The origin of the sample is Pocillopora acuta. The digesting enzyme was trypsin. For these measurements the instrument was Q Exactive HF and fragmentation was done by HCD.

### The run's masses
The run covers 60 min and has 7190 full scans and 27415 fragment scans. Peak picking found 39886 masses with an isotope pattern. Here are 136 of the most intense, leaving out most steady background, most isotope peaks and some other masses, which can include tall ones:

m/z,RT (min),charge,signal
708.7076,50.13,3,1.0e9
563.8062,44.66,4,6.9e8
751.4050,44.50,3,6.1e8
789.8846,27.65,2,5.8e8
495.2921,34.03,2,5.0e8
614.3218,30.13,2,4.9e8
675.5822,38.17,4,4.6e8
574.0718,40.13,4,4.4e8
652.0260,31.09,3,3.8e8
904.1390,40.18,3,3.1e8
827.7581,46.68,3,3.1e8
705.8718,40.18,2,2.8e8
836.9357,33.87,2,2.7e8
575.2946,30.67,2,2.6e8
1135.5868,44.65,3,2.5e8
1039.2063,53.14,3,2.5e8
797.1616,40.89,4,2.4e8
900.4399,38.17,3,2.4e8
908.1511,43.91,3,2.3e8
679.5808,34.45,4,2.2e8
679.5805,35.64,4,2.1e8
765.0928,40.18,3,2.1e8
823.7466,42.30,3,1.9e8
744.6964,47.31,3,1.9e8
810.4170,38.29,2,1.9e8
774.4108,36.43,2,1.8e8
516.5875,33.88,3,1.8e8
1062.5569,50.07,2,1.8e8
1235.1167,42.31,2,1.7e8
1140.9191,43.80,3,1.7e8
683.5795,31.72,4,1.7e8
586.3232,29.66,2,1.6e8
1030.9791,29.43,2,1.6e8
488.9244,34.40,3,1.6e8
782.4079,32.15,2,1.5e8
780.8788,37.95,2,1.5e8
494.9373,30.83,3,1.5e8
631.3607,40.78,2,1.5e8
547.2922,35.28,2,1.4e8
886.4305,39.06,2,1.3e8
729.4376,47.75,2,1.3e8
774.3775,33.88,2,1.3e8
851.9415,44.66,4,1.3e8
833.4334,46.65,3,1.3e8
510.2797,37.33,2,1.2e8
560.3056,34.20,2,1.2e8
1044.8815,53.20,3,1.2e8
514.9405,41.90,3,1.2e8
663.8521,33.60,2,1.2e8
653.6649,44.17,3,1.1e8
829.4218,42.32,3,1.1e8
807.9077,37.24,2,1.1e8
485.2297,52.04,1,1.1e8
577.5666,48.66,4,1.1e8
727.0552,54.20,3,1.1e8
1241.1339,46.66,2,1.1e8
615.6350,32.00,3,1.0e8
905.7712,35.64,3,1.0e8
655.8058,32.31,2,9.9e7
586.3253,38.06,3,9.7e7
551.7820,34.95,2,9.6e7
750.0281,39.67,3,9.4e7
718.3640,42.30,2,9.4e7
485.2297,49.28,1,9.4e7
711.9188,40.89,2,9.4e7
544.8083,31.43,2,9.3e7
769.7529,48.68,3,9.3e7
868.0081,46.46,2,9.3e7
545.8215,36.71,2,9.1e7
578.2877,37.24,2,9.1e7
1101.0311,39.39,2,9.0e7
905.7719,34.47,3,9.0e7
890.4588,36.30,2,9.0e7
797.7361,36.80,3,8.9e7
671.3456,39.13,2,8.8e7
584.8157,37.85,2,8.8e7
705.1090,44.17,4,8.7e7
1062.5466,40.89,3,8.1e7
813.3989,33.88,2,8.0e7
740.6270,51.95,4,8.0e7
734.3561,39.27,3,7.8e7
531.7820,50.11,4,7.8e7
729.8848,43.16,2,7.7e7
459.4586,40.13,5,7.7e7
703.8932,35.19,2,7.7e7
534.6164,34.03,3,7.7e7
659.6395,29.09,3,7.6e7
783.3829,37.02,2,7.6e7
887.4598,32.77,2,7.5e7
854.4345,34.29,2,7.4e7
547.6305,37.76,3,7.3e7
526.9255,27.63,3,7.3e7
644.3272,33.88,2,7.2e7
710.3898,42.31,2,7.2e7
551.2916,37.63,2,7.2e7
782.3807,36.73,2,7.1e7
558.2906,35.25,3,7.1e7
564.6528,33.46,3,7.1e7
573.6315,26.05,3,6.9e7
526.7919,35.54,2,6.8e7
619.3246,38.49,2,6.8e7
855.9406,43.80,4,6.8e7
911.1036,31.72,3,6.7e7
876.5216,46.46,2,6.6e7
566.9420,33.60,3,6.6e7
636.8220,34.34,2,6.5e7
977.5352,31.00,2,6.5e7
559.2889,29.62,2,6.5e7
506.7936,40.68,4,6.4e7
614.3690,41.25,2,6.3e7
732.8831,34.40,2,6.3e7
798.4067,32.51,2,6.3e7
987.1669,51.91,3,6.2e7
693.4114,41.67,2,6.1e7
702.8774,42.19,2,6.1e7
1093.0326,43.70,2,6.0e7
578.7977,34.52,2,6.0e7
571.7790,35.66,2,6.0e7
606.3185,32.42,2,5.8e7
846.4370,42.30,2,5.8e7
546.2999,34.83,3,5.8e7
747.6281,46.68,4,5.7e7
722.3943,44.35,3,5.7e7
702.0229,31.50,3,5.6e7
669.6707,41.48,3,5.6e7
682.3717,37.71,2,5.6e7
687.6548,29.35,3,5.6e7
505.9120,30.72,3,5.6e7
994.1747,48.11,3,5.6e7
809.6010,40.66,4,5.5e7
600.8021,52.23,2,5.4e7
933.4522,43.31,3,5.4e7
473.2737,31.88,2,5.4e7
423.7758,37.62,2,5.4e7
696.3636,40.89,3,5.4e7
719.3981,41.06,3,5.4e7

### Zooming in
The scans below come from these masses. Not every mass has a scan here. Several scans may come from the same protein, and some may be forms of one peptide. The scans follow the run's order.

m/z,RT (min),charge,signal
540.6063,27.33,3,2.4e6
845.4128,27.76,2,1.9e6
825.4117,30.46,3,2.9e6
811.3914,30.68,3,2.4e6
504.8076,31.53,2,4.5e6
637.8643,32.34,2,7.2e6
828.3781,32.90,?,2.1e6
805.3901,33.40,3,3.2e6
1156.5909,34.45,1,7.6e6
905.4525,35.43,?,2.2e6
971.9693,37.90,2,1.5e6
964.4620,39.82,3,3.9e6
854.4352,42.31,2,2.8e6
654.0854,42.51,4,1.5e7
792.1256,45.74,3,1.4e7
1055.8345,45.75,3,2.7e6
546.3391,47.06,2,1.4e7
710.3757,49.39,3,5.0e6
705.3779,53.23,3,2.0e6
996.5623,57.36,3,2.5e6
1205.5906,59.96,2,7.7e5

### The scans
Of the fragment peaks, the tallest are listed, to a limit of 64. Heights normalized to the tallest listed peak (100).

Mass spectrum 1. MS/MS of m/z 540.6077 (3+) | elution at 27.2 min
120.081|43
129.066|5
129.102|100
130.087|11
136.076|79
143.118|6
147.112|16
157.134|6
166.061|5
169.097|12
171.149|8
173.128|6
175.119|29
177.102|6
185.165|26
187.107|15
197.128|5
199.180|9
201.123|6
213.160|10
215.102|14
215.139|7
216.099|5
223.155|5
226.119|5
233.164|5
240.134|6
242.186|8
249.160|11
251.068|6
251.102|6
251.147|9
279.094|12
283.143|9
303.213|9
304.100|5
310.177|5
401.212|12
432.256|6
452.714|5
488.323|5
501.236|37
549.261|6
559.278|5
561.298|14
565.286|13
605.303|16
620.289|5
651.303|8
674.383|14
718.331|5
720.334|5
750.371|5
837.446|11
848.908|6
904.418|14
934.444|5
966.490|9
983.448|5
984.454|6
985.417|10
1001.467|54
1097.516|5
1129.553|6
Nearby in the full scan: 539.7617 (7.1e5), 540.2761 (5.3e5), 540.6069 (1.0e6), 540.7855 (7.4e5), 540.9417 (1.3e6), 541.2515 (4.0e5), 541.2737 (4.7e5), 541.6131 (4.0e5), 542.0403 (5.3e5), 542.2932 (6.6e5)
Leading candidate: VDYIKPPSDGFPER
Reliability: 0.99
Source protein: Staphylococcal nuclease domain-containing protein 1 (pdam_00009938, A0A3M6UTC4, Pocillopora damicornis)
Ions assigned:
120.081|43 [immonium F]
129.066|5 [n/a]
129.102|100 [n/a]
130.087|11 [n/a]
136.076|79 [immonium Y]
143.118|6 [n/a]
147.112|16 [n/a]
157.134|6 [n/a]
166.061|5 [n/a]
169.097|12 [n/a]
171.149|8 [n/a]
173.128|6 [n/a]
175.119|29 [y1]
177.102|6 [n/a]
185.165|26 [n/a]
187.107|15 [a2]
197.128|5 [n/a]
199.180|9 [n/a]
201.123|6 [n/a]
213.160|10 [n/a]
215.102|14 [b2]
215.139|7 [n/a]
216.099|5 [n/a]
223.155|5 [n/a]
226.119|5 [n/a]
233.164|5 [n/a]
240.134|6 [n/a]
242.186|8 [int. IK]
249.160|11 [n/a]
251.068|6 [n/a]
251.102|6 [n/a]
251.147|9 [n/a]
279.094|12 [n/a]
283.143|9 [n/a]
303.213|9 [n/a]
304.100|5 [n/a]
310.177|5 [b5^2]
401.212|12 [y3]
432.256|6 [n/a]
452.714|5 [y8^2]
488.323|5 [n/a]
501.236|37 [y9^2]
549.261|6 [n/a]
559.278|5 [n/a]
561.298|14 [n/a]
565.286|13 [y10^2]
605.303|16 [y5]
620.289|5 [n/a]
651.303|8 [n/a]
674.383|14 [n/a]
718.331|5 [n/a]
720.334|5 [y6]
750.371|5 [n/a]
837.446|11 [n/a]
848.908|6 [n/a]
904.418|14 [y8]
934.444|5 [n/a]
966.490|9 [n/a]
983.448|5 [y9-H2O]
984.454|6 [y9-NH3]
985.417|10 [n/a]
1001.467|54 [y9]
1097.516|5 [n/a]
1129.553|6 [y10]
Another precursor seems to contribute: VILHLKDDQMEYLEEKR (4+), giving 213.160 b2, 303.213 y2, 432.256 y3, 561.298 y4, 674.383 y5, 837.446 y6, 966.490 y7

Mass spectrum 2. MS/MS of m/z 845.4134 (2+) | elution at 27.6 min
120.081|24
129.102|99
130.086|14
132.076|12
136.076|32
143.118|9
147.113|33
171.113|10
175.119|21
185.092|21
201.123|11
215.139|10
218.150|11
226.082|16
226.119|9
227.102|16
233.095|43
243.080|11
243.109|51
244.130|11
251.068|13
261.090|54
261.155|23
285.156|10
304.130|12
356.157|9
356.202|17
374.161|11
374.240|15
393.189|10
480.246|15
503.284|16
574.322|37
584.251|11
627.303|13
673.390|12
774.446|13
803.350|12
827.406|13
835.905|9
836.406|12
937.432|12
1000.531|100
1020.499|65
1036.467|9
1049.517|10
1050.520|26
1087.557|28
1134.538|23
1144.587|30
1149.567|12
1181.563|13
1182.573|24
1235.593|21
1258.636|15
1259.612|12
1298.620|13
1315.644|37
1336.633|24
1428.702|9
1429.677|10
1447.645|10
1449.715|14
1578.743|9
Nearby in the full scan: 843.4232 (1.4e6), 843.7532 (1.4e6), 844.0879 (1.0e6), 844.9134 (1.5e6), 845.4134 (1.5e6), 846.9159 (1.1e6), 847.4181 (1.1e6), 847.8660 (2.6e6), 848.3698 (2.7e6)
Leading candidate: EMLGNGSPETVAELNK with an M+1 precursor
Reliability: 0.99
Source protein: Glutathione transferase (pdam_00018925, A0A3M6TCD2, Pocillopora damicornis)
Ions assigned:
120.081|24 [n/a]
129.102|99 [y1-H2O]
130.086|14 [y1-NH3]
132.076|12 [n/a]
136.076|32 [n/a]
143.118|9 [int. LG-CO]
147.113|33 [y1]
171.113|10 [int. LG]
175.119|21 [n/a]
185.092|21 [int. SP]
201.123|11 [int. TV]
215.139|10 [n/a]
218.150|11 [n/a]
226.082|16 [n/a]
226.119|9 [n/a]
227.102|16 [int. PE]
233.095|43 [a2]
243.080|11 [b2-H2O]
243.109|51 [n/a]
244.130|11 [y2-NH3]
251.068|13 [n/a]
261.090|54 [b2]
261.155|23 [y2]
285.156|10 [int. LGN]
304.130|12 [n/a]
356.157|9 [int. NGSP]
356.202|17 [n/a]
374.161|11 [n/a]
374.240|15 [y3]
393.189|10 [n/a]
480.246|15 [n/a]
503.284|16 [y4]
574.322|37 [y5]
584.251|11 [b6-H2O]
627.303|13 [int. PETVAE]
673.390|12 [y6]
774.446|13 [y7]
803.350|12 [n/a]
827.406|13 [n/a]
835.905|9 [precursor-H2O^2]
836.406|12 [precursor-NH3^2]
937.432|12 [n/a]
1000.531|100 [y9]
1020.499|65 [n/a]
1036.467|9 [n/a]
1049.517|10 [n/a]
1050.520|26 [n/a]
1087.557|28 [y10]
1134.538|23 [n/a]
1144.587|30 [y11]
1149.567|12 [n/a]
1181.563|13 [n/a]
1182.573|24 [n/a]
1235.593|21 [n/a]
1258.636|15 [y12]
1259.612|12 [n/a]
1298.620|13 [y13-NH3]
1315.644|37 [y13]
1336.633|24 [n/a]
1428.702|9 [n/a]
1429.677|10 [n/a]
1447.645|10 [n/a]
1449.715|14 [n/a]
1578.743|9 [n/a]

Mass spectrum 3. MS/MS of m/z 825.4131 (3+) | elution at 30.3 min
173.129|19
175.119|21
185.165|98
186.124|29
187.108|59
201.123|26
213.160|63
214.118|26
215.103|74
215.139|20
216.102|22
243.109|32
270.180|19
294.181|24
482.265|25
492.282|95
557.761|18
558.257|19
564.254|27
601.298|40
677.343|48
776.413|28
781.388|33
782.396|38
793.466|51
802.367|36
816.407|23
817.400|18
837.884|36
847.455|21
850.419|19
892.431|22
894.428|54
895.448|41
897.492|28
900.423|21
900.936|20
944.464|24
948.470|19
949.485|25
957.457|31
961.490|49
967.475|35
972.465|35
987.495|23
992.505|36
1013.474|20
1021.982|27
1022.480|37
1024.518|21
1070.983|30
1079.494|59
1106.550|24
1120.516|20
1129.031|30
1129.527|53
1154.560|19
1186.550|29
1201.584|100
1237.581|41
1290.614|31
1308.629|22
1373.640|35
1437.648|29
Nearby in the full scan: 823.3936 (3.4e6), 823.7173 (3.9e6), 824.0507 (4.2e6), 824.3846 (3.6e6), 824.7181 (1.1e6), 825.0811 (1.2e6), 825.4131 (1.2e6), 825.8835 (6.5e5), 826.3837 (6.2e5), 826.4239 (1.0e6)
Leading candidate: LVTSQGVIATEGDPHGDEALSFTK with an M+2 precursor
Reliability: 0.85
Source protein: Staphylococcal nuclease domain-containing protein 1 (pdam_00009938, A0A3M6UTC4, Pocillopora damicornis)
Ions assigned:
173.129|19 [n/a]
175.119|21 [n/a]
185.165|98 [a2]
186.124|29 [n/a]
187.108|59 [n/a]
201.123|26 [n/a]
213.160|63 [b2]
214.118|26 [n/a]
215.103|74 [n/a]
215.139|20 [n/a]
216.102|22 [n/a]
243.109|32 [n/a]
270.180|19 [int. GVI]
294.181|24 [n/a]
482.265|25 [y4]
492.282|95 [n/a]
557.761|18 [n/a]
558.257|19 [n/a]
564.254|27 [n/a]
601.298|40 [y11^2]
677.343|48 [n/a]
776.413|28 [n/a]
781.388|33 [n/a]
782.396|38 [n/a]
793.466|51 [n/a]
802.367|36 [y15^2]
816.407|23 [n/a]
817.400|18 [n/a]
837.884|36 [y16^2]
847.455|21 [n/a]
850.419|19 [n/a]
892.431|22 [y8-H2O]
894.428|54 [y17^2]
895.448|41 [n/a]
897.492|28 [n/a]
900.423|21 [n/a]
900.936|20 [n/a]
944.464|24 [n/a]
948.470|19 [n/a]
949.485|25 [n/a]
957.457|31 [n/a]
961.490|49 [n/a]
967.475|35 [y9]
972.465|35 [y19^2]
987.495|23 [n/a]
992.505|36 [n/a]
1013.474|20 [n/a]
1021.982|27 [n/a]
1022.480|37 [n/a]
1024.518|21 [n/a]
1070.983|30 [n/a]
1079.494|59 [n/a]
1106.550|24 [n/a]
1120.516|20 [n/a]
1129.031|30 [n/a]
1129.527|53 [n/a]
1154.560|19 [b23-H2O^2]
1186.550|29 [n/a]
1201.584|100 [y11]
1237.581|41 [n/a]
1290.614|31 [n/a]
1308.629|22 [n/a]
1373.640|35 [y13]
1437.648|29 [n/a]

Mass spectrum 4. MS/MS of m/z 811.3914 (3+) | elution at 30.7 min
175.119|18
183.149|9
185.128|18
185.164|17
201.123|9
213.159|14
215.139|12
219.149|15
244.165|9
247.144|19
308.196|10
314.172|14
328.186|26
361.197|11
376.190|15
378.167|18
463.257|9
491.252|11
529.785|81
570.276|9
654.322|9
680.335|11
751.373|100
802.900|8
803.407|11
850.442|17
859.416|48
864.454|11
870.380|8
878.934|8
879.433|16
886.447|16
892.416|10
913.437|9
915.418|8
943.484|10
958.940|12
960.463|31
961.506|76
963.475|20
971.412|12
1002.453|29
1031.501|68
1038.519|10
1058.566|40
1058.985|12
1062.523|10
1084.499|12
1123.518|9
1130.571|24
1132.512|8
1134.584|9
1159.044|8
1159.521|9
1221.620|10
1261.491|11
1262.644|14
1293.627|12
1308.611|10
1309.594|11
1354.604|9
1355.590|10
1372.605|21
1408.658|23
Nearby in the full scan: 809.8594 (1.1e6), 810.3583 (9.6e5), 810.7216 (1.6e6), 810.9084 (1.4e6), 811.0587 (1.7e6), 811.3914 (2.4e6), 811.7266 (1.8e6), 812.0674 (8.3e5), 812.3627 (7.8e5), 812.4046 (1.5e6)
Leading candidate: LM(+15.99)DDLHTELSSNPPLPGSYTAR with an M+2 precursor
Reliability: 0.85
Source protein: Staphylococcal nuclease domain-containing protein 1 (pdam_00009938, A0A3M6UTC4, Pocillopora damicornis)
Ions assigned:
175.119|18 [y1]
183.149|9 [n/a]
185.128|18 [n/a]
185.164|17 [n/a]
201.123|9 [n/a]
213.159|14 [n/a]
215.139|12 [n/a]
219.149|15 [n/a]
244.165|9 [n/a]
247.144|19 [n/a]
308.196|10 [int. PPL]
314.172|14 [n/a]
328.186|26 [n/a]
361.197|11 [n/a]
376.190|15 [y7^2]
378.167|18 [n/a]
463.257|9 [n/a]
491.252|11 [n/a]
529.785|81 [y10^2]
570.276|9 [n/a]
654.322|9 [y6]
680.335|11 [n/a]
751.373|100 [y7]
802.900|8 [n/a]
803.407|11 [n/a]
850.442|17 [n/a]
859.416|48 [n/a]
864.454|11 [y8]
870.380|8 [n/a]
878.934|8 [n/a]
879.433|16 [n/a]
886.447|16 [n/a]
892.416|10 [n/a]
913.437|9 [n/a]
915.418|8 [n/a]
943.484|10 [n/a]
958.940|12 [n/a]
960.463|31 [n/a]
961.506|76 [y9]
963.475|20 [n/a]
971.412|12 [b8]
1002.453|29 [n/a]
1031.501|68 [n/a]
1038.519|10 [n/a]
1058.566|40 [y10]
1058.985|12 [n/a]
1062.523|10 [n/a]
1084.499|12 [b9]
1123.518|9 [n/a]
1130.571|24 [n/a]
1132.512|8 [n/a]
1134.584|9 [n/a]
1159.044|8 [y21^2]
1159.521|9 [n/a]
1221.620|10 [n/a]
1261.491|11 [n/a]
1262.644|14 [n/a]
1293.627|12 [n/a]
1308.611|10 [b12-CH4SO]
1309.594|11 [n/a]
1354.604|9 [b12-H2O]
1355.590|10 [b12-NH3]
1372.605|21 [b12]
1408.658|23 [n/a]

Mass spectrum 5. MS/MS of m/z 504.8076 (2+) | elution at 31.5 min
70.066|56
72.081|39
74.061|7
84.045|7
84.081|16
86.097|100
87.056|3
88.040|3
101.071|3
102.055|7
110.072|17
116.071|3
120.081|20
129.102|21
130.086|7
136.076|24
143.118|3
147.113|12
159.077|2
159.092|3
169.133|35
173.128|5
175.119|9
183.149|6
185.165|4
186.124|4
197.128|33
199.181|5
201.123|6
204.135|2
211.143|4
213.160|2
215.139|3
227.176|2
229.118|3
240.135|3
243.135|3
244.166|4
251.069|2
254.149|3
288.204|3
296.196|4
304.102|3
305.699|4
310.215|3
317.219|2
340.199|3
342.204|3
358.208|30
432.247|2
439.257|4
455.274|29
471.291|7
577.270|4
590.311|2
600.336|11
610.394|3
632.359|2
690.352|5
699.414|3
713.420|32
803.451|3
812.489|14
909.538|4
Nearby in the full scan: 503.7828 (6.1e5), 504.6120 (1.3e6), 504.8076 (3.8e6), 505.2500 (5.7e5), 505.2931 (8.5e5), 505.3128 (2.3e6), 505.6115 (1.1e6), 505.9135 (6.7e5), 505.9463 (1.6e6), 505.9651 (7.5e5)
Leading candidate: VPVIELPGGK
Reliability: 0.99
Source protein: Glutathione transferase (pdam_00018925, A0A3M6TCD2, Pocillopora damicornis)
Ions assigned:
70.066|56 [immonium P]
72.081|39 [immonium V]
74.061|7 [n/a]
84.045|7 [immonium E-H2O]
84.081|16 [immonium K-NH3]
86.097|100 [immonium L/I]
87.056|3 [n/a]
88.040|3 [n/a]
101.071|3 [n/a]
102.055|7 [immonium E]
110.072|17 [n/a]
116.071|3 [n/a]
120.081|20 [n/a]
129.102|21 [y1-H2O]
130.086|7 [y1-NH3]
136.076|24 [n/a]
143.118|3 [n/a]
147.113|12 [y1]
159.077|2 [n/a]
159.092|3 [n/a]
169.133|35 [a2]
173.128|5 [n/a]
175.119|9 [n/a]
183.149|6 [int. LP-CO]
185.165|4 [int. VI-CO]
186.124|4 [y2-H2O]
197.128|33 [b2]
199.181|5 [n/a]
201.123|6 [n/a]
204.135|2 [y2]
211.143|4 [int. LP]
213.160|2 [int. VI]
215.139|3 [int. IE-CO]
227.176|2 [n/a]
229.118|3 [n/a]
240.135|3 [n/a]
243.135|3 [int. IE]
244.166|4 [n/a]
251.069|2 [n/a]
254.149|3 [n/a]
288.204|3 [n/a]
296.196|4 [b3]
304.102|3 [n/a]
305.699|4 [n/a]
310.215|3 [int. PVI]
317.219|2 [n/a]
340.199|3 [y4-H2O]
342.204|3 [int. VIE]
358.208|30 [y4]
432.247|2 [n/a]
439.257|4 [int. PVIE]
455.274|29 [y9^2]
471.291|7 [y5]
577.270|4 [n/a]
590.311|2 [n/a]
600.336|11 [y6]
610.394|3 [n/a]
632.359|2 [n/a]
690.352|5 [n/a]
699.414|3 [n/a]
713.420|32 [y7]
803.451|3 [n/a]
812.489|14 [y8]
909.538|4 [y9]

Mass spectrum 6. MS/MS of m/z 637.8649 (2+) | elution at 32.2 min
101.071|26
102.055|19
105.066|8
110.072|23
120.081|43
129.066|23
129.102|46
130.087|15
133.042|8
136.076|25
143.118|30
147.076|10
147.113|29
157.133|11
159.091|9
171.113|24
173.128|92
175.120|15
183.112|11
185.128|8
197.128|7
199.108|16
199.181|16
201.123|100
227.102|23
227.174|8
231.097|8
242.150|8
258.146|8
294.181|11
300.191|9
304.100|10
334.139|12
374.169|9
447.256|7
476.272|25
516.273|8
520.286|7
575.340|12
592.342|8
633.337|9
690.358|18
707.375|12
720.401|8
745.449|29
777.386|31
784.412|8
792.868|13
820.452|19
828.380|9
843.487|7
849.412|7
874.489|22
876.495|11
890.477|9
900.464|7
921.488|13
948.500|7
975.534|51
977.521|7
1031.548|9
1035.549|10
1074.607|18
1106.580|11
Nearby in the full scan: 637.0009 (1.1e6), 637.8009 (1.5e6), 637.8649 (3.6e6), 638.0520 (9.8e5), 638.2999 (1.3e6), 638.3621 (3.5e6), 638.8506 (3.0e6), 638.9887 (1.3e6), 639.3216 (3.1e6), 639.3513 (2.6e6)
Leading candidate: SLVTEGLVTVEK
Reliability: 0.99
Source protein: Staphylococcal nuclease domain-containing protein 1 (pdam_00009938, A0A3M6UTC4, Pocillopora damicornis)
Ions assigned:
101.071|26 [n/a]
102.055|19 [immonium E]
105.066|8 [n/a]
110.072|23 [n/a]
120.081|43 [n/a]
129.066|23 [n/a]
129.102|46 [y1-H2O]
130.087|15 [y1-NH3]
133.042|8 [n/a]
136.076|25 [n/a]
143.118|30 [n/a]
147.076|10 [n/a]
147.113|29 [y1]
157.133|11 [n/a]
159.091|9 [n/a]
171.113|24 [n/a]
173.128|92 [a2]
175.120|15 [n/a]
183.112|11 [b2-H2O]
185.128|8 [n/a]
197.128|7 [n/a]
199.108|16 [n/a]
199.181|16 [n/a]
201.123|100 [b2]
227.102|23 [n/a]
227.174|8 [n/a]
231.097|8 [n/a]
242.150|8 [n/a]
258.146|8 [y2-H2O]
294.181|11 [n/a]
300.191|9 [b3]
304.100|10 [n/a]
334.139|12 [n/a]
374.169|9 [n/a]
447.256|7 [n/a]
476.272|25 [y4]
516.273|8 [n/a]
520.286|7 [n/a]
575.340|12 [y5]
592.342|8 [n/a]
633.337|9 [n/a]
690.358|18 [n/a]
707.375|12 [n/a]
720.401|8 [n/a]
745.449|29 [y7]
777.386|31 [n/a]
784.412|8 [n/a]
792.868|13 [n/a]
820.452|19 [n/a]
828.380|9 [n/a]
843.487|7 [n/a]
849.412|7 [n/a]
874.489|22 [y8]
876.495|11 [n/a]
890.477|9 [n/a]
900.464|7 [n/a]
921.488|13 [n/a]
948.500|7 [n/a]
975.534|51 [y9]
977.521|7 [n/a]
1031.548|9 [n/a]
1035.549|10 [n/a]
1074.607|18 [y10]
1106.580|11 [n/a]

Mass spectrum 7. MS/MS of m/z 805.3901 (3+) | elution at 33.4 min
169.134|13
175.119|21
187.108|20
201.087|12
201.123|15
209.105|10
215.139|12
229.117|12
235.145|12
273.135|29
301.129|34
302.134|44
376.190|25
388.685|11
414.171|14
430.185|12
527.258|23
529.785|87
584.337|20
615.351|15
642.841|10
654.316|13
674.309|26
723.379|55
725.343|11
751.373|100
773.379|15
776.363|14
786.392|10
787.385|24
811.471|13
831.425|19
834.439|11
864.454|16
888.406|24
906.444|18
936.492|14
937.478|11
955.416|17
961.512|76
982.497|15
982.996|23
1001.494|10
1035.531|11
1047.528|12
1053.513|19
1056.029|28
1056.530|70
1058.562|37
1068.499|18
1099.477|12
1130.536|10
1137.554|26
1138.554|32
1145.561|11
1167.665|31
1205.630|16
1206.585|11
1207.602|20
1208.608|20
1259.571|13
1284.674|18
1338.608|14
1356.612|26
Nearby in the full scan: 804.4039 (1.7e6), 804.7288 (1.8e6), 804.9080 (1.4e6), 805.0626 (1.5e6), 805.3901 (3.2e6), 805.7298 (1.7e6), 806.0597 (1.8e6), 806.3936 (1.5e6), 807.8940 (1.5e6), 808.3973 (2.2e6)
Leading candidate: LMDDLHTELSSNPPLPGSYTAR
Reliability: 0.90
Source protein: Staphylococcal nuclease domain-containing protein 1 (pdam_00009938, A0A3M6UTC4, Pocillopora damicornis)
Ions assigned:
169.134|13 [n/a]
175.119|21 [y1]
187.108|20 [n/a]
201.087|12 [n/a]
201.123|15 [n/a]
209.105|10 [n/a]
215.139|12 [n/a]
229.117|12 [n/a]
235.145|12 [n/a]
273.135|29 [n/a]
301.129|34 [n/a]
302.134|44 [n/a]
376.190|25 [y7^2]
388.685|11 [n/a]
414.171|14 [n/a]
430.185|12 [n/a]
527.258|23 [n/a]
529.785|87 [y10^2]
584.337|20 [n/a]
615.351|15 [n/a]
642.841|10 [n/a]
654.316|13 [y6]
674.309|26 [n/a]
723.379|55 [n/a]
725.343|11 [n/a]
751.373|100 [y7]
773.379|15 [n/a]
776.363|14 [n/a]
786.392|10 [y15-NH3^2]
787.385|24 [n/a]
811.471|13 [n/a]
831.425|19 [n/a]
834.439|11 [n/a]
864.454|16 [y8]
888.406|24 [n/a]
906.444|18 [n/a]
936.492|14 [n/a]
937.478|11 [n/a]
955.416|17 [b8]
961.512|76 [y9]
982.497|15 [n/a]
982.996|23 [n/a]
1001.494|10 [n/a]
1035.531|11 [n/a]
1047.528|12 [n/a]
1053.513|19 [n/a]
1056.029|28 [n/a]
1056.530|70 [n/a]
1058.562|37 [y10]
1068.499|18 [b9]
1099.477|12 [n/a]
1130.536|10 [n/a]
1137.554|26 [n/a]
1138.554|32 [n/a]
1145.561|11 [n/a]
1167.665|31 [n/a]
1205.630|16 [n/a]
1206.585|11 [n/a]
1207.602|20 [n/a]
1208.608|20 [n/a]
1259.571|13 [n/a]
1284.674|18 [n/a]
1338.608|14 [b12-H2O]
1356.612|26 [b12]

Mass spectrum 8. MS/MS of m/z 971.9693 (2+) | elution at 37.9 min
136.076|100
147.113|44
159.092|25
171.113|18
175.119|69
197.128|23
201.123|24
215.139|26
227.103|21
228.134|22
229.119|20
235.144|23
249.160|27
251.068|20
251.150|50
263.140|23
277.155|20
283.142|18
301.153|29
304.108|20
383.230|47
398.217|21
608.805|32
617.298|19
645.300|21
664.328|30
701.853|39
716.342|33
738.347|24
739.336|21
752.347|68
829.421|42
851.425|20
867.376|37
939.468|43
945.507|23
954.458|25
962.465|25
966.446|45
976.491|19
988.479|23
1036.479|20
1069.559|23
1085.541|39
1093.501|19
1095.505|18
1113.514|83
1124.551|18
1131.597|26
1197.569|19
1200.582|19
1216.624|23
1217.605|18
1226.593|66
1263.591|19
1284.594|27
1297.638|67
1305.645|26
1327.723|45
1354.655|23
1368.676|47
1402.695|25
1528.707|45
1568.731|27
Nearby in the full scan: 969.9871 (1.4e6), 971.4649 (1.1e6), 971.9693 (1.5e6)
Leading candidate: KGDLC(+57.02)AALFVDNNWYR with an M+1 precursor
Reliability: 0.99
Source protein: Staphylococcal nuclease domain-containing protein 1 (pdam_00009938, A0A3M6UTC4, Pocillopora damicornis)
Ions assigned:
136.076|100 [immonium Y]
147.113|44 [n/a]
159.092|25 [immonium W]
171.113|18 [n/a]
175.119|69 [y1]
197.128|23 [n/a]
201.123|24 [int. DL-CO]
215.139|26 [n/a]
227.103|21 [n/a]
228.134|22 [n/a]
229.119|20 [int. DL]
235.144|23 [n/a]
249.160|27 [n/a]
251.068|20 [n/a]
251.150|50 [n/a]
263.140|23 [n/a]
277.155|20 [n/a]
283.142|18 [b3-H2O]
301.153|29 [b3]
304.108|20 [n/a]
383.230|47 [n/a]
398.217|21 [n/a]
608.805|32 [n/a]
617.298|19 [n/a]
645.300|21 [b6]
664.328|30 [n/a]
701.853|39 [n/a]
716.342|33 [b7]
738.347|24 [n/a]
739.336|21 [n/a]
752.347|68 [y5]
829.421|42 [b8]
851.425|20 [n/a]
867.376|37 [y6]
939.468|43 [n/a]
945.507|23 [n/a]
954.458|25 [n/a]
962.465|25 [precursor-H2O^2]
966.446|45 [y7]
976.491|19 [b9]
988.479|23 [n/a]
1036.479|20 [n/a]
1069.559|23 [n/a]
1085.541|39 [n/a]
1093.501|19 [n/a]
1095.505|18 [y8-H2O]
1113.514|83 [y8]
1124.551|18 [n/a]
1131.597|26 [n/a]
1197.569|19 [n/a]
1200.582|19 [n/a]
1216.624|23 [n/a]
1217.605|18 [n/a]
1226.593|66 [y9]
1263.591|19 [n/a]
1284.594|27 [n/a]
1297.638|67 [y10]
1305.645|26 [n/a]
1327.723|45 [n/a]
1354.655|23 [n/a]
1368.676|47 [y11]
1402.695|25 [n/a]
1528.707|45 [y12]
1568.731|27 [n/a]

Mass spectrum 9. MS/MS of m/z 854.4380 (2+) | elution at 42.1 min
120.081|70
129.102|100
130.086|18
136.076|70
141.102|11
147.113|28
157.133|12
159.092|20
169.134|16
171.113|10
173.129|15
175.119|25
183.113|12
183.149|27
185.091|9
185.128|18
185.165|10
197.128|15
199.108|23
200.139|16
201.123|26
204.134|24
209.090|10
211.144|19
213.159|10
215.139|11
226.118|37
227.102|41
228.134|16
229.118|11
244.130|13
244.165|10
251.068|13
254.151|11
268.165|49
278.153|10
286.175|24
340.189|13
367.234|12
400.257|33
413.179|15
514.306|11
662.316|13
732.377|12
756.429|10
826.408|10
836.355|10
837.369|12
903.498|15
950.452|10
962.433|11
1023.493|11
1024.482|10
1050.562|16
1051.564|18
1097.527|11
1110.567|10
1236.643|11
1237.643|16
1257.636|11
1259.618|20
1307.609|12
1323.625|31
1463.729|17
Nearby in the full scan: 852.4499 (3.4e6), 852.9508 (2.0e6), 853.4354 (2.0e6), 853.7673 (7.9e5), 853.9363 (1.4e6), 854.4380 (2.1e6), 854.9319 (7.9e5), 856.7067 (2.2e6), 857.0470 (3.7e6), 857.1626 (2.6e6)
Leading candidate: DKPEWFFELNPVGK with an M+2 precursor
Reliability: 0.99
Source protein: Glutathione transferase (pdam_00018925, A0A3M6TCD2, Pocillopora damicornis)
Ions assigned:
120.081|70 [immonium F]
129.102|100 [y1-H2O]
130.086|18 [y1-NH3]
136.076|70 [n/a]
141.102|11 [n/a]
147.113|28 [y1]
157.133|12 [n/a]
159.092|20 [immonium W]
169.134|16 [n/a]
171.113|10 [n/a]
173.129|15 [n/a]
175.119|25 [n/a]
183.113|12 [n/a]
183.149|27 [n/a]
185.091|9 [n/a]
185.128|18 [n/a]
185.165|10 [n/a]
197.128|15 [n/a]
199.108|23 [n/a]
200.139|16 [n/a]
201.123|26 [n/a]
204.134|24 [y2]
209.090|10 [n/a]
211.144|19 [n/a]
213.159|10 [n/a]
215.139|11 [n/a]
226.118|37 [b2-H2O]
227.102|41 [b2-NH3]
228.134|16 [n/a]
229.118|11 [n/a]
244.130|13 [b2]
244.165|10 [n/a]
251.068|13 [n/a]
254.151|11 [int. PVG]
268.165|49 [n/a]
278.153|10 [n/a]
286.175|24 [y3-NH3]
340.189|13 [n/a]
367.234|12 [n/a]
400.257|33 [y4]
413.179|15 [n/a]
514.306|11 [y5]
662.316|13 [n/a]
732.377|12 [n/a]
756.429|10 [y7]
826.408|10 [n/a]
836.355|10 [n/a]
837.369|12 [n/a]
903.498|15 [y8]
950.452|10 [b7]
962.433|11 [n/a]
1023.493|11 [n/a]
1024.482|10 [n/a]
1050.562|16 [y9]
1051.564|18 [y9 13C]
1097.527|11 [n/a]
1110.567|10 [n/a]
1236.643|11 [y10]
1237.643|16 [y10 13C]
1257.636|11 [n/a]
1259.618|20 [n/a]
1307.609|12 [n/a]
1323.625|31 [n/a]
1463.729|17 [n/a]

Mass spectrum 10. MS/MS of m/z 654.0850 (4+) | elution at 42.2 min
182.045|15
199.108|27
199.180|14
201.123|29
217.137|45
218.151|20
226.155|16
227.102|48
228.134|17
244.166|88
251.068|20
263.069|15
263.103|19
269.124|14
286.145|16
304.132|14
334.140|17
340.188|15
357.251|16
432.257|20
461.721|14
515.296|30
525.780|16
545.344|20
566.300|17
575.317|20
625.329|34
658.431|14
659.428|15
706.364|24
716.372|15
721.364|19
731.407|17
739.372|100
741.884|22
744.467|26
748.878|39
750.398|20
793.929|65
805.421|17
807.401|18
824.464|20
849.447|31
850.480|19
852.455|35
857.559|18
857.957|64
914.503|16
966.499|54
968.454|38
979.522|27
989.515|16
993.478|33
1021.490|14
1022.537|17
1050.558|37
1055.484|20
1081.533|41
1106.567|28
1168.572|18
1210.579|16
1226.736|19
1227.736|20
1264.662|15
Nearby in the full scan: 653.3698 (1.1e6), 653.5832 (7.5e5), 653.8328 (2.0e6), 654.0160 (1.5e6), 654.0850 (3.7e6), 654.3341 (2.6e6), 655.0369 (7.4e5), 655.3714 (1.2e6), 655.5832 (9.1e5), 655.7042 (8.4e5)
Leading candidate: unidentified

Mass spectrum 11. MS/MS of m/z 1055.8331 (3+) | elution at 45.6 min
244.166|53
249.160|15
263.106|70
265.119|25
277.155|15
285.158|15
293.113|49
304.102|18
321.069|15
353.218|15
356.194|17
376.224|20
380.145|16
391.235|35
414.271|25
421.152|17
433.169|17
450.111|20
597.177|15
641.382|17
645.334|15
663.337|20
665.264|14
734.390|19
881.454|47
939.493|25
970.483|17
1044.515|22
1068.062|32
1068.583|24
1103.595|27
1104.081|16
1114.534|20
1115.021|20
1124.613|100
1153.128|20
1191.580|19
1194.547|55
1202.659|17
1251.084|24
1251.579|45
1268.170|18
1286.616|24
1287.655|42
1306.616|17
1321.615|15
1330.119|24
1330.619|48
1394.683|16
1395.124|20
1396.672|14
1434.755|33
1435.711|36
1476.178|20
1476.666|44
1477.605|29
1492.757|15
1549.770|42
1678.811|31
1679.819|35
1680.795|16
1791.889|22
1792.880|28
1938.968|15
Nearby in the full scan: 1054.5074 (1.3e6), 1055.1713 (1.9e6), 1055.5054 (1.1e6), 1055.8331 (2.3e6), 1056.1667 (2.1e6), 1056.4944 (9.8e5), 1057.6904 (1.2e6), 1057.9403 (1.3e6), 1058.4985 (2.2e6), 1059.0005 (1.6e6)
Leading candidate: VLYESAIC(+57.02)C(+57.02)EFLEDFYPEKEHLFPK with an M+2 precursor
Reliability: 0.99
Source protein: Glutathione transferase (pdam_00018925, A0A3M6TCD2, Pocillopora damicornis)
Ions assigned:
244.166|53 [y2]
249.160|15 [n/a]
263.106|70 [n/a]
265.119|25 [n/a]
277.155|15 [n/a]
285.158|15 [n/a]
293.113|49 [n/a]
304.102|18 [n/a]
321.069|15 [n/a]
353.218|15 [n/a]
356.194|17 [n/a]
376.224|20 [b3]
380.145|16 [int. YES]
391.235|35 [y3]
414.271|25 [n/a]
421.152|17 [n/a]
433.169|17 [n/a]
450.111|20 [int. C(+57.02)C(+57.02)E]
597.177|15 [n/a]
641.382|17 [y5]
645.334|15 [b6-H2O]
663.337|20 [b6]
665.264|14 [n/a]
734.390|19 [int. PEKEHL]
881.454|47 [n/a]
939.493|25 [n/a]
970.483|17 [n/a]
1044.515|22 [n/a]
1068.062|32 [n/a]
1068.583|24 [n/a]
1103.595|27 [n/a]
1104.081|16 [n/a]
1114.534|20 [y17^2]
1115.021|20 [n/a]
1124.613|100 [y9]
1153.128|20 [n/a]
1191.580|19 [n/a]
1194.547|55 [y18^2]
1202.659|17 [n/a]
1251.084|24 [y19^2]
1251.579|45 [y19^2 13C]
1268.170|18 [n/a]
1286.616|24 [y20^2]
1287.655|42 [y10]
1306.616|17 [n/a]
1321.615|15 [y21-NH3^2]
1330.119|24 [y21^2]
1330.619|48 [y21^2 13C]
1394.683|16 [n/a]
1395.124|20 [n/a]
1396.672|14 [n/a]
1434.755|33 [y11]
1435.711|36 [n/a]
1476.178|20 [y23^2]
1476.666|44 [n/a]
1477.605|29 [n/a]
1492.757|15 [n/a]
1549.770|42 [y12]
1678.811|31 [y13]
1679.819|35 [y13 13C]
1680.795|16 [n/a]
1791.889|22 [y14]
1792.880|28 [y14 13C]
1938.968|15 [y15]

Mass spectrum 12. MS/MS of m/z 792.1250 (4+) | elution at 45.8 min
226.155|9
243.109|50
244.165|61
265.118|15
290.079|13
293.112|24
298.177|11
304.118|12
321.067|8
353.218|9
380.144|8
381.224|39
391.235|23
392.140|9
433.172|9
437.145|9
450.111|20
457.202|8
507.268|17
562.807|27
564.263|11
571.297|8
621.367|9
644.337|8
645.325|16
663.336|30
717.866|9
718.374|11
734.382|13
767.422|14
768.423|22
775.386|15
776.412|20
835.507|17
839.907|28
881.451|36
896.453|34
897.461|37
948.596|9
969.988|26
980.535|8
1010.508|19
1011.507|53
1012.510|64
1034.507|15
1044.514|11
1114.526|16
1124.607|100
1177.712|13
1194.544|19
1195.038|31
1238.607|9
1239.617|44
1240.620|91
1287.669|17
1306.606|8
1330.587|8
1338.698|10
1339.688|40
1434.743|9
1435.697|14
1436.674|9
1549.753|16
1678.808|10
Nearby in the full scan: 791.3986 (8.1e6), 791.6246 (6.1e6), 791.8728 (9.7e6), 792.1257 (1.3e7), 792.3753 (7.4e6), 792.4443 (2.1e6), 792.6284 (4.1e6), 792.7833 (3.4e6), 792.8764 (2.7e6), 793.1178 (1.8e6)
Leading candidate: VLYESAIC(+57.02)C(+57.02)EFLEDFYPEKEHLFPK with an M+2 precursor
Reliability: 0.99
Source protein: Glutathione transferase (pdam_00018925, A0A3M6TCD2, Pocillopora damicornis)
Ions assigned:
226.155|9 [y2-H2O]
243.109|50 [n/a]
244.165|61 [y2]
265.118|15 [n/a]
290.079|13 [n/a]
293.112|24 [n/a]
298.177|11 [n/a]
304.118|12 [n/a]
321.067|8 [n/a]
353.218|9 [n/a]
380.144|8 [int. YES]
381.224|39 [n/a]
391.235|23 [y3]
392.140|9 [n/a]
433.172|9 [n/a]
437.145|9 [int. C(+57.02)EF]
450.111|20 [int. C(+57.02)C(+57.02)E]
457.202|8 [n/a]
507.268|17 [n/a]
562.807|27 [y9^2]
564.263|11 [n/a]
571.297|8 [n/a]
621.367|9 [n/a]
644.337|8 [y10^2]
645.325|16 [b6-H2O]
663.336|30 [b6]
717.866|9 [y11^2]
718.374|11 [y11^2 13C]
734.382|13 [int. PEKEHL]
767.422|14 [n/a]
768.423|22 [n/a]
775.386|15 [y12^2]
776.412|20 [b7]
835.507|17 [n/a]
839.907|28 [y13^2]
881.451|36 [n/a]
896.453|34 [y14^2]
897.461|37 [n/a]
948.596|9 [n/a]
969.988|26 [y15^2]
980.535|8 [n/a]
1010.508|19 [n/a]
1011.507|53 [n/a]
1012.510|64 [n/a]
1034.507|15 [y16^2]
1044.514|11 [n/a]
1114.526|16 [y17^2]
1124.607|100 [y9]
1177.712|13 [n/a]
1194.544|19 [y18^2]
1195.038|31 [y18^2 13C]
1238.607|9 [n/a]
1239.617|44 [n/a]
1240.620|91 [n/a]
1287.669|17 [y10]
1306.606|8 [n/a]
1330.587|8 [b21^2]
1338.698|10 [n/a]
1339.688|40 [n/a]
1434.743|9 [y11]
1435.697|14 [n/a]
1436.674|9 [n/a]
1549.753|16 [y12]
1678.808|10 [y13]

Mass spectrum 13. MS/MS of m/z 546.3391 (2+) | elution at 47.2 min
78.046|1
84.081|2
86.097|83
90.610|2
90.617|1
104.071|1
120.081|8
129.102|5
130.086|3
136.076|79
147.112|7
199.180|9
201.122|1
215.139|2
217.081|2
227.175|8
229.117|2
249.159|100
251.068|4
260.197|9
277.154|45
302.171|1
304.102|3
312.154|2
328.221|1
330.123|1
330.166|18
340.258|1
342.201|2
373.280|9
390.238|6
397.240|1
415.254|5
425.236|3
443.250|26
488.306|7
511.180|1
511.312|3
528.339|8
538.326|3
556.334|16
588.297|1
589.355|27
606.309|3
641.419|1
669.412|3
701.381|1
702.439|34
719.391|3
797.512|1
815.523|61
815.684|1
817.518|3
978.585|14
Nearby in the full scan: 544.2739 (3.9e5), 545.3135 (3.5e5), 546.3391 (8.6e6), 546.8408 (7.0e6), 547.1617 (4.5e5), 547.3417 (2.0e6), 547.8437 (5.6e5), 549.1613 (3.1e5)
Leading candidate: LYLITDLLK
Reliability: 0.99
Source protein: Glutathione transferase (pdam_00018925, A0A3M6TCD2, Pocillopora damicornis)
Ions assigned:
78.046|1 [n/a]
84.081|2 [immonium K-NH3]
86.097|83 [immonium L/I]
90.610|2 [n/a]
90.617|1 [n/a]
104.071|1 [n/a]
120.081|8 [n/a]
129.102|5 [y1-H2O]
130.086|3 [y1-NH3]
136.076|79 [immonium Y]
147.112|7 [y1]
199.180|9 [int. LI-CO]
201.122|1 [int. DL-CO]
215.139|2 [int. IT]
217.081|2 [int. TD]
227.175|8 [int. LI]
229.117|2 [int. DL]
249.159|100 [a2]
251.068|4 [n/a]
260.197|9 [y2]
277.154|45 [b2]
302.171|1 [n/a]
304.102|3 [n/a]
312.154|2 [int. ITD-H2O]
328.221|1 [int. LIT]
330.123|1 [n/a]
330.166|18 [int. ITD]
340.258|1 [n/a]
342.201|2 [int. DLL]
373.280|9 [y3]
390.238|6 [b3]
397.240|1 [n/a]
415.254|5 [n/a]
425.236|3 [n/a]
443.250|26 [int. LITD]
488.306|7 [y4]
511.180|1 [n/a]
511.312|3 [n/a]
528.339|8 [n/a]
538.326|3 [n/a]
556.334|16 [n/a]
588.297|1 [n/a]
589.355|27 [y5]
606.309|3 [n/a]
641.419|1 [n/a]
669.412|3 [n/a]
701.381|1 [b6-H2O]
702.439|34 [y6]
719.391|3 [b6]
797.512|1 [y7-H2O]
815.523|61 [y7]
815.684|1 [n/a]
817.518|3 [n/a]
978.585|14 [y8]

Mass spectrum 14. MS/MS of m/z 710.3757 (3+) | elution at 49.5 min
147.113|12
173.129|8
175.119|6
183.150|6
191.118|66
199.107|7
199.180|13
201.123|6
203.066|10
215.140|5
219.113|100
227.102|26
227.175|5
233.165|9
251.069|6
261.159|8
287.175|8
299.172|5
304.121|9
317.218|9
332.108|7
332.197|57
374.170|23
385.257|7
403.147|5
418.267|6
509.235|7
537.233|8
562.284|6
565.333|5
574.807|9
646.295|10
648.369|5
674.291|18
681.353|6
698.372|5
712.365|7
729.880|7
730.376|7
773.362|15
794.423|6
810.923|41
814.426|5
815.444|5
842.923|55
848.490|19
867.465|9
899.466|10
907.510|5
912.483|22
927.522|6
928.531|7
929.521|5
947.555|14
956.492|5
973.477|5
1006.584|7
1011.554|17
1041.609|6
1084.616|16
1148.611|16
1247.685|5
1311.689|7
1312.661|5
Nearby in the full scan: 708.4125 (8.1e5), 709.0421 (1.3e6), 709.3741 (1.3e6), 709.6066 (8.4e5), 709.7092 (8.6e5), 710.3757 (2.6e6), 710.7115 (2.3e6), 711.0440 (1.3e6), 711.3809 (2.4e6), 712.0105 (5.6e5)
Leading candidate: AFLLPEFYHVTVM(+15.99)FTGIK
Reliability: 0.99
Source protein: Staphylococcal nuclease domain-containing protein 1 (pdam_00009938, A0A3M6UTC4, Pocillopora damicornis)
Ions assigned:
147.113|12 [y1]
173.129|8 [n/a]
175.119|6 [n/a]
183.150|6 [n/a]
191.118|66 [a2]
199.107|7 [int. PE-CO]
199.180|13 [int. LL-CO]
201.123|6 [y4-NH3^2]
203.066|10 [n/a]
215.140|5 [n/a]
219.113|100 [b2]
227.102|26 [int. PE]
227.175|5 [int. LL]
233.165|9 [int. FL-CO]
251.069|6 [n/a]
261.159|8 [int. FL]
287.175|8 [n/a]
299.172|5 [n/a]
304.121|9 [n/a]
317.218|9 [y3]
332.108|7 [n/a]
332.197|57 [b3]
374.170|23 [int. PEF]
385.257|7 [n/a]
403.147|5 [n/a]
418.267|6 [y4]
509.235|7 [n/a]
537.233|8 [int. PEFY]
562.284|6 [n/a]
565.333|5 [y5]
574.807|9 [y10^2]
646.295|10 [n/a]
648.369|5 [y6-CH4SO]
674.291|18 [int. PEFYH]
681.353|6 [n/a]
698.372|5 [n/a]
712.365|7 [y6]
729.880|7 [y12^2]
730.376|7 [y12^2 13C]
773.362|15 [int. PEFYHV]
794.423|6 [n/a]
810.923|41 [y14-CH4SO^2]
814.426|5 [n/a]
815.444|5 [n/a]
842.923|55 [y14^2]
848.490|19 [y8-CH4SO]
867.465|9 [y15-CH4SO^2]
899.466|10 [y15^2]
907.510|5 [n/a]
912.483|22 [y8]
927.522|6 [n/a]
928.531|7 [n/a]
929.521|5 [n/a]
947.555|14 [y9-CH4SO]
956.492|5 [n/a]
973.477|5 [n/a]
1006.584|7 [n/a]
1011.554|17 [y9]
1041.609|6 [n/a]
1084.616|16 [y10-CH4SO]
1148.611|16 [y10]
1247.685|5 [y11-CH4SO]
1311.689|7 [n/a]
1312.661|5 [n/a]

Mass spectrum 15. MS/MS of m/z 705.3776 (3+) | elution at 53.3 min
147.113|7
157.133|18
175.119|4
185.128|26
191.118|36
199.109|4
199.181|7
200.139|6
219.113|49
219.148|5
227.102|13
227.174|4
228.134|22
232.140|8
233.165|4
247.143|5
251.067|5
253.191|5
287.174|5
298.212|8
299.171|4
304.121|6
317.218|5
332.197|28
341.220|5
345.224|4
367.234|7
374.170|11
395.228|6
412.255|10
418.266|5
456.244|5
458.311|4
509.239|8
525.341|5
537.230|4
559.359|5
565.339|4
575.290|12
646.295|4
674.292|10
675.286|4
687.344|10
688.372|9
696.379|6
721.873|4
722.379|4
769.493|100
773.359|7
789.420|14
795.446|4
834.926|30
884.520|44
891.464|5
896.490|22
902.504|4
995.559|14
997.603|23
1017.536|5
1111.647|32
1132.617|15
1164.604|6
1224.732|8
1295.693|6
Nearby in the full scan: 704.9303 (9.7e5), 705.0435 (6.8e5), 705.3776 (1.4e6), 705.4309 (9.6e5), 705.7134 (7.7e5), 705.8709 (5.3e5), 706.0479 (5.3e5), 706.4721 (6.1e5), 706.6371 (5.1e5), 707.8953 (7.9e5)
Leading candidate: AFLLPEFYHVTVMFTGIK with an M+1 precursor
Reliability: 0.99
Source protein: Staphylococcal nuclease domain-containing protein 1 (pdam_00009938, A0A3M6UTC4, Pocillopora damicornis)
Ions assigned:
147.113|7 [y1]
157.133|18 [n/a]
175.119|4 [n/a]
185.128|26 [n/a]
191.118|36 [a2]
199.109|4 [n/a]
199.181|7 [n/a]
200.139|6 [n/a]
219.113|49 [b2]
219.148|5 [n/a]
227.102|13 [n/a]
227.174|4 [n/a]
228.134|22 [n/a]
232.140|8 [n/a]
233.165|4 [n/a]
247.143|5 [n/a]
251.067|5 [n/a]
253.191|5 [n/a]
287.174|5 [n/a]
298.212|8 [n/a]
299.171|4 [n/a]
304.121|6 [n/a]
317.218|5 [y3]
332.197|28 [b3]
341.220|5 [n/a]
345.224|4 [n/a]
367.234|7 [n/a]
374.170|11 [int. PEF]
395.228|6 [n/a]
412.255|10 [n/a]
418.266|5 [y4]
456.244|5 [n/a]
458.311|4 [n/a]
509.239|8 [n/a]
525.341|5 [n/a]
537.230|4 [int. PEFY]
559.359|5 [n/a]
565.339|4 [y5]
575.290|12 [n/a]
646.295|4 [n/a]
674.292|10 [int. PEFYH]
675.286|4 [n/a]
687.344|10 [n/a]
688.372|9 [n/a]
696.379|6 [y6]
721.873|4 [y12^2]
722.379|4 [y12^2 13C]
769.493|100 [n/a]
773.359|7 [int. PEFYHV]
789.420|14 [n/a]
795.446|4 [y7]
834.926|30 [y14^2]
884.520|44 [n/a]
891.464|5 [y15^2]
896.490|22 [y8]
902.504|4 [n/a]
995.559|14 [y9]
997.603|23 [n/a]
1017.536|5 [n/a]
1111.647|32 [n/a]
1132.617|15 [y10]
1164.604|6 [n/a]
1224.732|8 [n/a]
1295.693|6 [n/a]

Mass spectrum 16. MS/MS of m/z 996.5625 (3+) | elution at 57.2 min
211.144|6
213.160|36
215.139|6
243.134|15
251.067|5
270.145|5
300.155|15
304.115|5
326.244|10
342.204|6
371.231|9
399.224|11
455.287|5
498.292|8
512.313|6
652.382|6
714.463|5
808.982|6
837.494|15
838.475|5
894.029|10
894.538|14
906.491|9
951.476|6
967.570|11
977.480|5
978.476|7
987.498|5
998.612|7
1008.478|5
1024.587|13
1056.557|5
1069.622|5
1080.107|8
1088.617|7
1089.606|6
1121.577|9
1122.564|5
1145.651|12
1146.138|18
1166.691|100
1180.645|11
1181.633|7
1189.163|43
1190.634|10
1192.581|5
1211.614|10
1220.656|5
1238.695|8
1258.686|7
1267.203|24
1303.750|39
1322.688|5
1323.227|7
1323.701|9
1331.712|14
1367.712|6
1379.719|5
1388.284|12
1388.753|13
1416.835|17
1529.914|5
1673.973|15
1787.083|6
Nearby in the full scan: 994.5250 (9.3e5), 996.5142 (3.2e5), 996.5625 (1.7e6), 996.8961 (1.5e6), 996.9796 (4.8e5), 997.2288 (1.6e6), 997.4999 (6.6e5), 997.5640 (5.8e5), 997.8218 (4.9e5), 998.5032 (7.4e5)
Leading candidate: IVLEGVSNQNFLGSIIHPAGNIAELLLR
Reliability: 0.99
Source protein: Staphylococcal nuclease domain-containing protein 1 (pdam_00009938, A0A3M6UTC4, Pocillopora damicornis)
Ions assigned:
211.144|6 [n/a]
213.160|36 [b2]
215.139|6 [int. LE-CO]
243.134|15 [int. LE]
251.067|5 [n/a]
270.145|5 [n/a]
300.155|15 [int. LEG]
304.115|5 [n/a]
326.244|10 [b3]
342.204|6 [int. VLE]
371.231|9 [int. LGSI]
399.224|11 [int. VLEG]
455.287|5 [b4]
498.292|8 [n/a]
512.313|6 [b5]
652.382|6 [y12^2]
714.463|5 [y6]
808.982|6 [y15^2]
837.494|15 [y16^2]
838.475|5 [n/a]
894.029|10 [y17^2]
894.538|14 [y17^2 13C]
906.491|9 [n/a]
951.476|6 [n/a]
967.570|11 [y18^2]
977.480|5 [n/a]
978.476|7 [n/a]
987.498|5 [n/a]
998.612|7 [y9]
1008.478|5 [n/a]
1024.587|13 [y19^2]
1056.557|5 [n/a]
1069.622|5 [y10]
1080.107|8 [y20-NH3^2]
1088.617|7 [y20^2]
1089.606|6 [n/a]
1121.577|9 [n/a]
1122.564|5 [n/a]
1145.651|12 [y21^2]
1146.138|18 [n/a]
1166.691|100 [y11]
1180.645|11 [y22-NH3^2]
1181.633|7 [n/a]
1189.163|43 [y22^2]
1190.634|10 [n/a]
1192.581|5 [n/a]
1211.614|10 [n/a]
1220.656|5 [n/a]
1238.695|8 [y23^2]
1258.686|7 [y24-NH3^2]
1267.203|24 [y24^2]
1303.750|39 [y12]
1322.688|5 [y25-H2O^2]
1323.227|7 [y25-NH3^2]
1323.701|9 [n/a]
1331.712|14 [y25^2]
1367.712|6 [n/a]
1379.719|5 [n/a]
1388.284|12 [y26^2]
1388.753|13 [n/a]
1416.835|17 [y13]
1529.914|5 [y14]
1673.973|15 [y16]
1787.083|6 [y17]

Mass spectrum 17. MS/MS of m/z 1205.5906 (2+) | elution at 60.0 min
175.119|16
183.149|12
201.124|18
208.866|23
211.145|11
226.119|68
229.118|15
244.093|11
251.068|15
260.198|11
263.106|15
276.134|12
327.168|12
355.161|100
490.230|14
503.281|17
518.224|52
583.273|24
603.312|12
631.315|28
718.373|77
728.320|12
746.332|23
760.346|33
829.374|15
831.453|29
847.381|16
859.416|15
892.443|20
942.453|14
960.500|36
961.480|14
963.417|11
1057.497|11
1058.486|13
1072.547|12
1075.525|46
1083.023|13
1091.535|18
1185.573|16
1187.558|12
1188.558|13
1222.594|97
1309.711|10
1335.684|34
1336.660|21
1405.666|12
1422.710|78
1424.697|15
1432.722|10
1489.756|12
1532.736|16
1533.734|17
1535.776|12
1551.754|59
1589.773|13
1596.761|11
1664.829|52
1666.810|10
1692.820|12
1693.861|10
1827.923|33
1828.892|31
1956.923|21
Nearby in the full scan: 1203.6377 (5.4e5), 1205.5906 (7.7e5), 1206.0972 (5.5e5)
Leading candidate: DLPQEYLESIFDEISQNEIK
Reliability: 0.99
Source protein: SEC7 domain-containing protein (PMEA_00004064, A0AAU9WGJ0, Pocillopora meandrina)
Ions assigned:
175.119|16 [n/a]
183.149|12 [int. LP-CO]
201.124|18 [a2]
208.866|23 [n/a]
211.145|11 [int. LP]
226.119|68 [int. PQ]
229.118|15 [b2]
244.093|11 [int. NE]
251.068|15 [n/a]
260.198|11 [y2]
263.106|15 [n/a]
276.134|12 [n/a]
327.168|12 [n/a]
355.161|100 [int. PQE]
490.230|14 [n/a]
503.281|17 [y4]
518.224|52 [int. PQEY]
583.273|24 [b5]
603.312|12 [n/a]
631.315|28 [n/a]
718.373|77 [y6]
728.320|12 [b6-H2O]
746.332|23 [b6]
760.346|33 [int. PQEYLE]
829.374|15 [n/a]
831.453|29 [y7]
847.381|16 [n/a]
859.416|15 [b7]
892.443|20 [n/a]
942.453|14 [n/a]
960.500|36 [y8]
961.480|14 [n/a]
963.417|11 [n/a]
1057.497|11 [b9-H2O]
1058.486|13 [b9-NH3]
1072.547|12 [n/a]
1075.525|46 [y9]
1083.023|13 [y18-NH3^2]
1091.535|18 [y18^2]
1185.573|16 [n/a]
1187.558|12 [n/a]
1188.558|13 [b10]
1222.594|97 [y10]
1309.711|10 [n/a]
1335.684|34 [y11]
1336.660|21 [n/a]
1405.666|12 [y12-NH3]
1422.710|78 [y12]
1424.697|15 [n/a]
1432.722|10 [n/a]
1489.756|12 [n/a]
1532.736|16 [n/a]
1533.734|17 [y13-H2O]
1535.776|12 [n/a]
1551.754|59 [y13]
1589.773|13 [n/a]
1596.761|11 [n/a]
1664.829|52 [y14]
1666.810|10 [n/a]
1692.820|12 [b14]
1693.861|10 [n/a]
1827.923|33 [y15]
1828.892|31 [n/a]
1956.923|21 [y16]

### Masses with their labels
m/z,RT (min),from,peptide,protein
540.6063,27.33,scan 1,VDYIKPPSDGFPER,Staphylococcal nuclease domain-containing protein 1 (A0A3M6UTC4)
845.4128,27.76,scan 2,EMLGNGSPETVAELNK with an M+1 precursor,Glutathione transferase (A0A3M6TCD2)
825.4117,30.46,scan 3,LVTSQGVIATEGDPHGDEALSFTK with an M+2 precursor,Staphylococcal nuclease domain-containing protein 1 (A0A3M6UTC4)
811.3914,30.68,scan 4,LM(+15.99)DDLHTELSSNPPLPGSYTAR with an M+2 precursor,Staphylococcal nuclease domain-containing protein 1 (A0A3M6UTC4)
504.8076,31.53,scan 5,VPVIELPGGK,Glutathione transferase (A0A3M6TCD2)
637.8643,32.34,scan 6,SLVTEGLVTVEK,Staphylococcal nuclease domain-containing protein 1 (A0A3M6UTC4)
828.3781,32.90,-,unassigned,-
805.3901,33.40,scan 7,LMDDLHTELSSNPPLPGSYTAR,Staphylococcal nuclease domain-containing protein 1 (A0A3M6UTC4)
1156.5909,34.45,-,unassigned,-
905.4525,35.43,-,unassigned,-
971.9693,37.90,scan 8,KGDLC(+57.02)AALFVDNNWYR with an M+1 precursor,Staphylococcal nuclease domain-containing protein 1 (A0A3M6UTC4)
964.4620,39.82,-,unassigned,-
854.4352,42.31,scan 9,DKPEWFFELNPVGK with an M+2 precursor,Glutathione transferase (A0A3M6TCD2)
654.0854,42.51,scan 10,unassigned,-
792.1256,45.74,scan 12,VLYESAIC(+57.02)C(+57.02)EFLEDFYPEKEHLFPK with an M+2 precursor,Glutathione transferase (A0A3M6TCD2)
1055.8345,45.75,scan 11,VLYESAIC(+57.02)C(+57.02)EFLEDFYPEKEHLFPK with an M+2 precursor,Glutathione transferase (A0A3M6TCD2)
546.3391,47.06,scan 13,LYLITDLLK,Glutathione transferase (A0A3M6TCD2)
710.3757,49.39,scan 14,AFLLPEFYHVTVM(+15.99)FTGIK,Staphylococcal nuclease domain-containing protein 1 (A0A3M6UTC4)
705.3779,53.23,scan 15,AFLLPEFYHVTVMFTGIK with an M+1 precursor,Staphylococcal nuclease domain-containing protein 1 (A0A3M6UTC4)
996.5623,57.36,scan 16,IVLEGVSNQNFLGSIIHPAGNIAELLLR,Staphylococcal nuclease domain-containing protein 1 (A0A3M6UTC4)
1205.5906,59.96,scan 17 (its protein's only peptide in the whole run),DLPQEYLESIFDEISQNEIK,SEC7 domain-containing protein (A0AAU9WGJ0) (rests on one peptide)

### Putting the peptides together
- Scans 1, 3, 4, 6, 7, 8, 14, 15 and 16: 7 peptides of Staphylococcal nuclease domain-containing protein 1 (pdam_00009938, A0A3M6UTC4, Pocillopora damicornis). These scans cover residues 198-215, 251-278, 415-428, 556-579, 700-737 and 841-852 of its 897 residues.
- Scans 2, 5, 9, 11, 12 and 13: 5 peptides of Glutathione transferase (pdam_00018925, A0A3M6TCD2, Pocillopora damicornis). These scans cover residues 76-100, 126-141, 168-176, 257-266 and 321-334 of its 507 residues.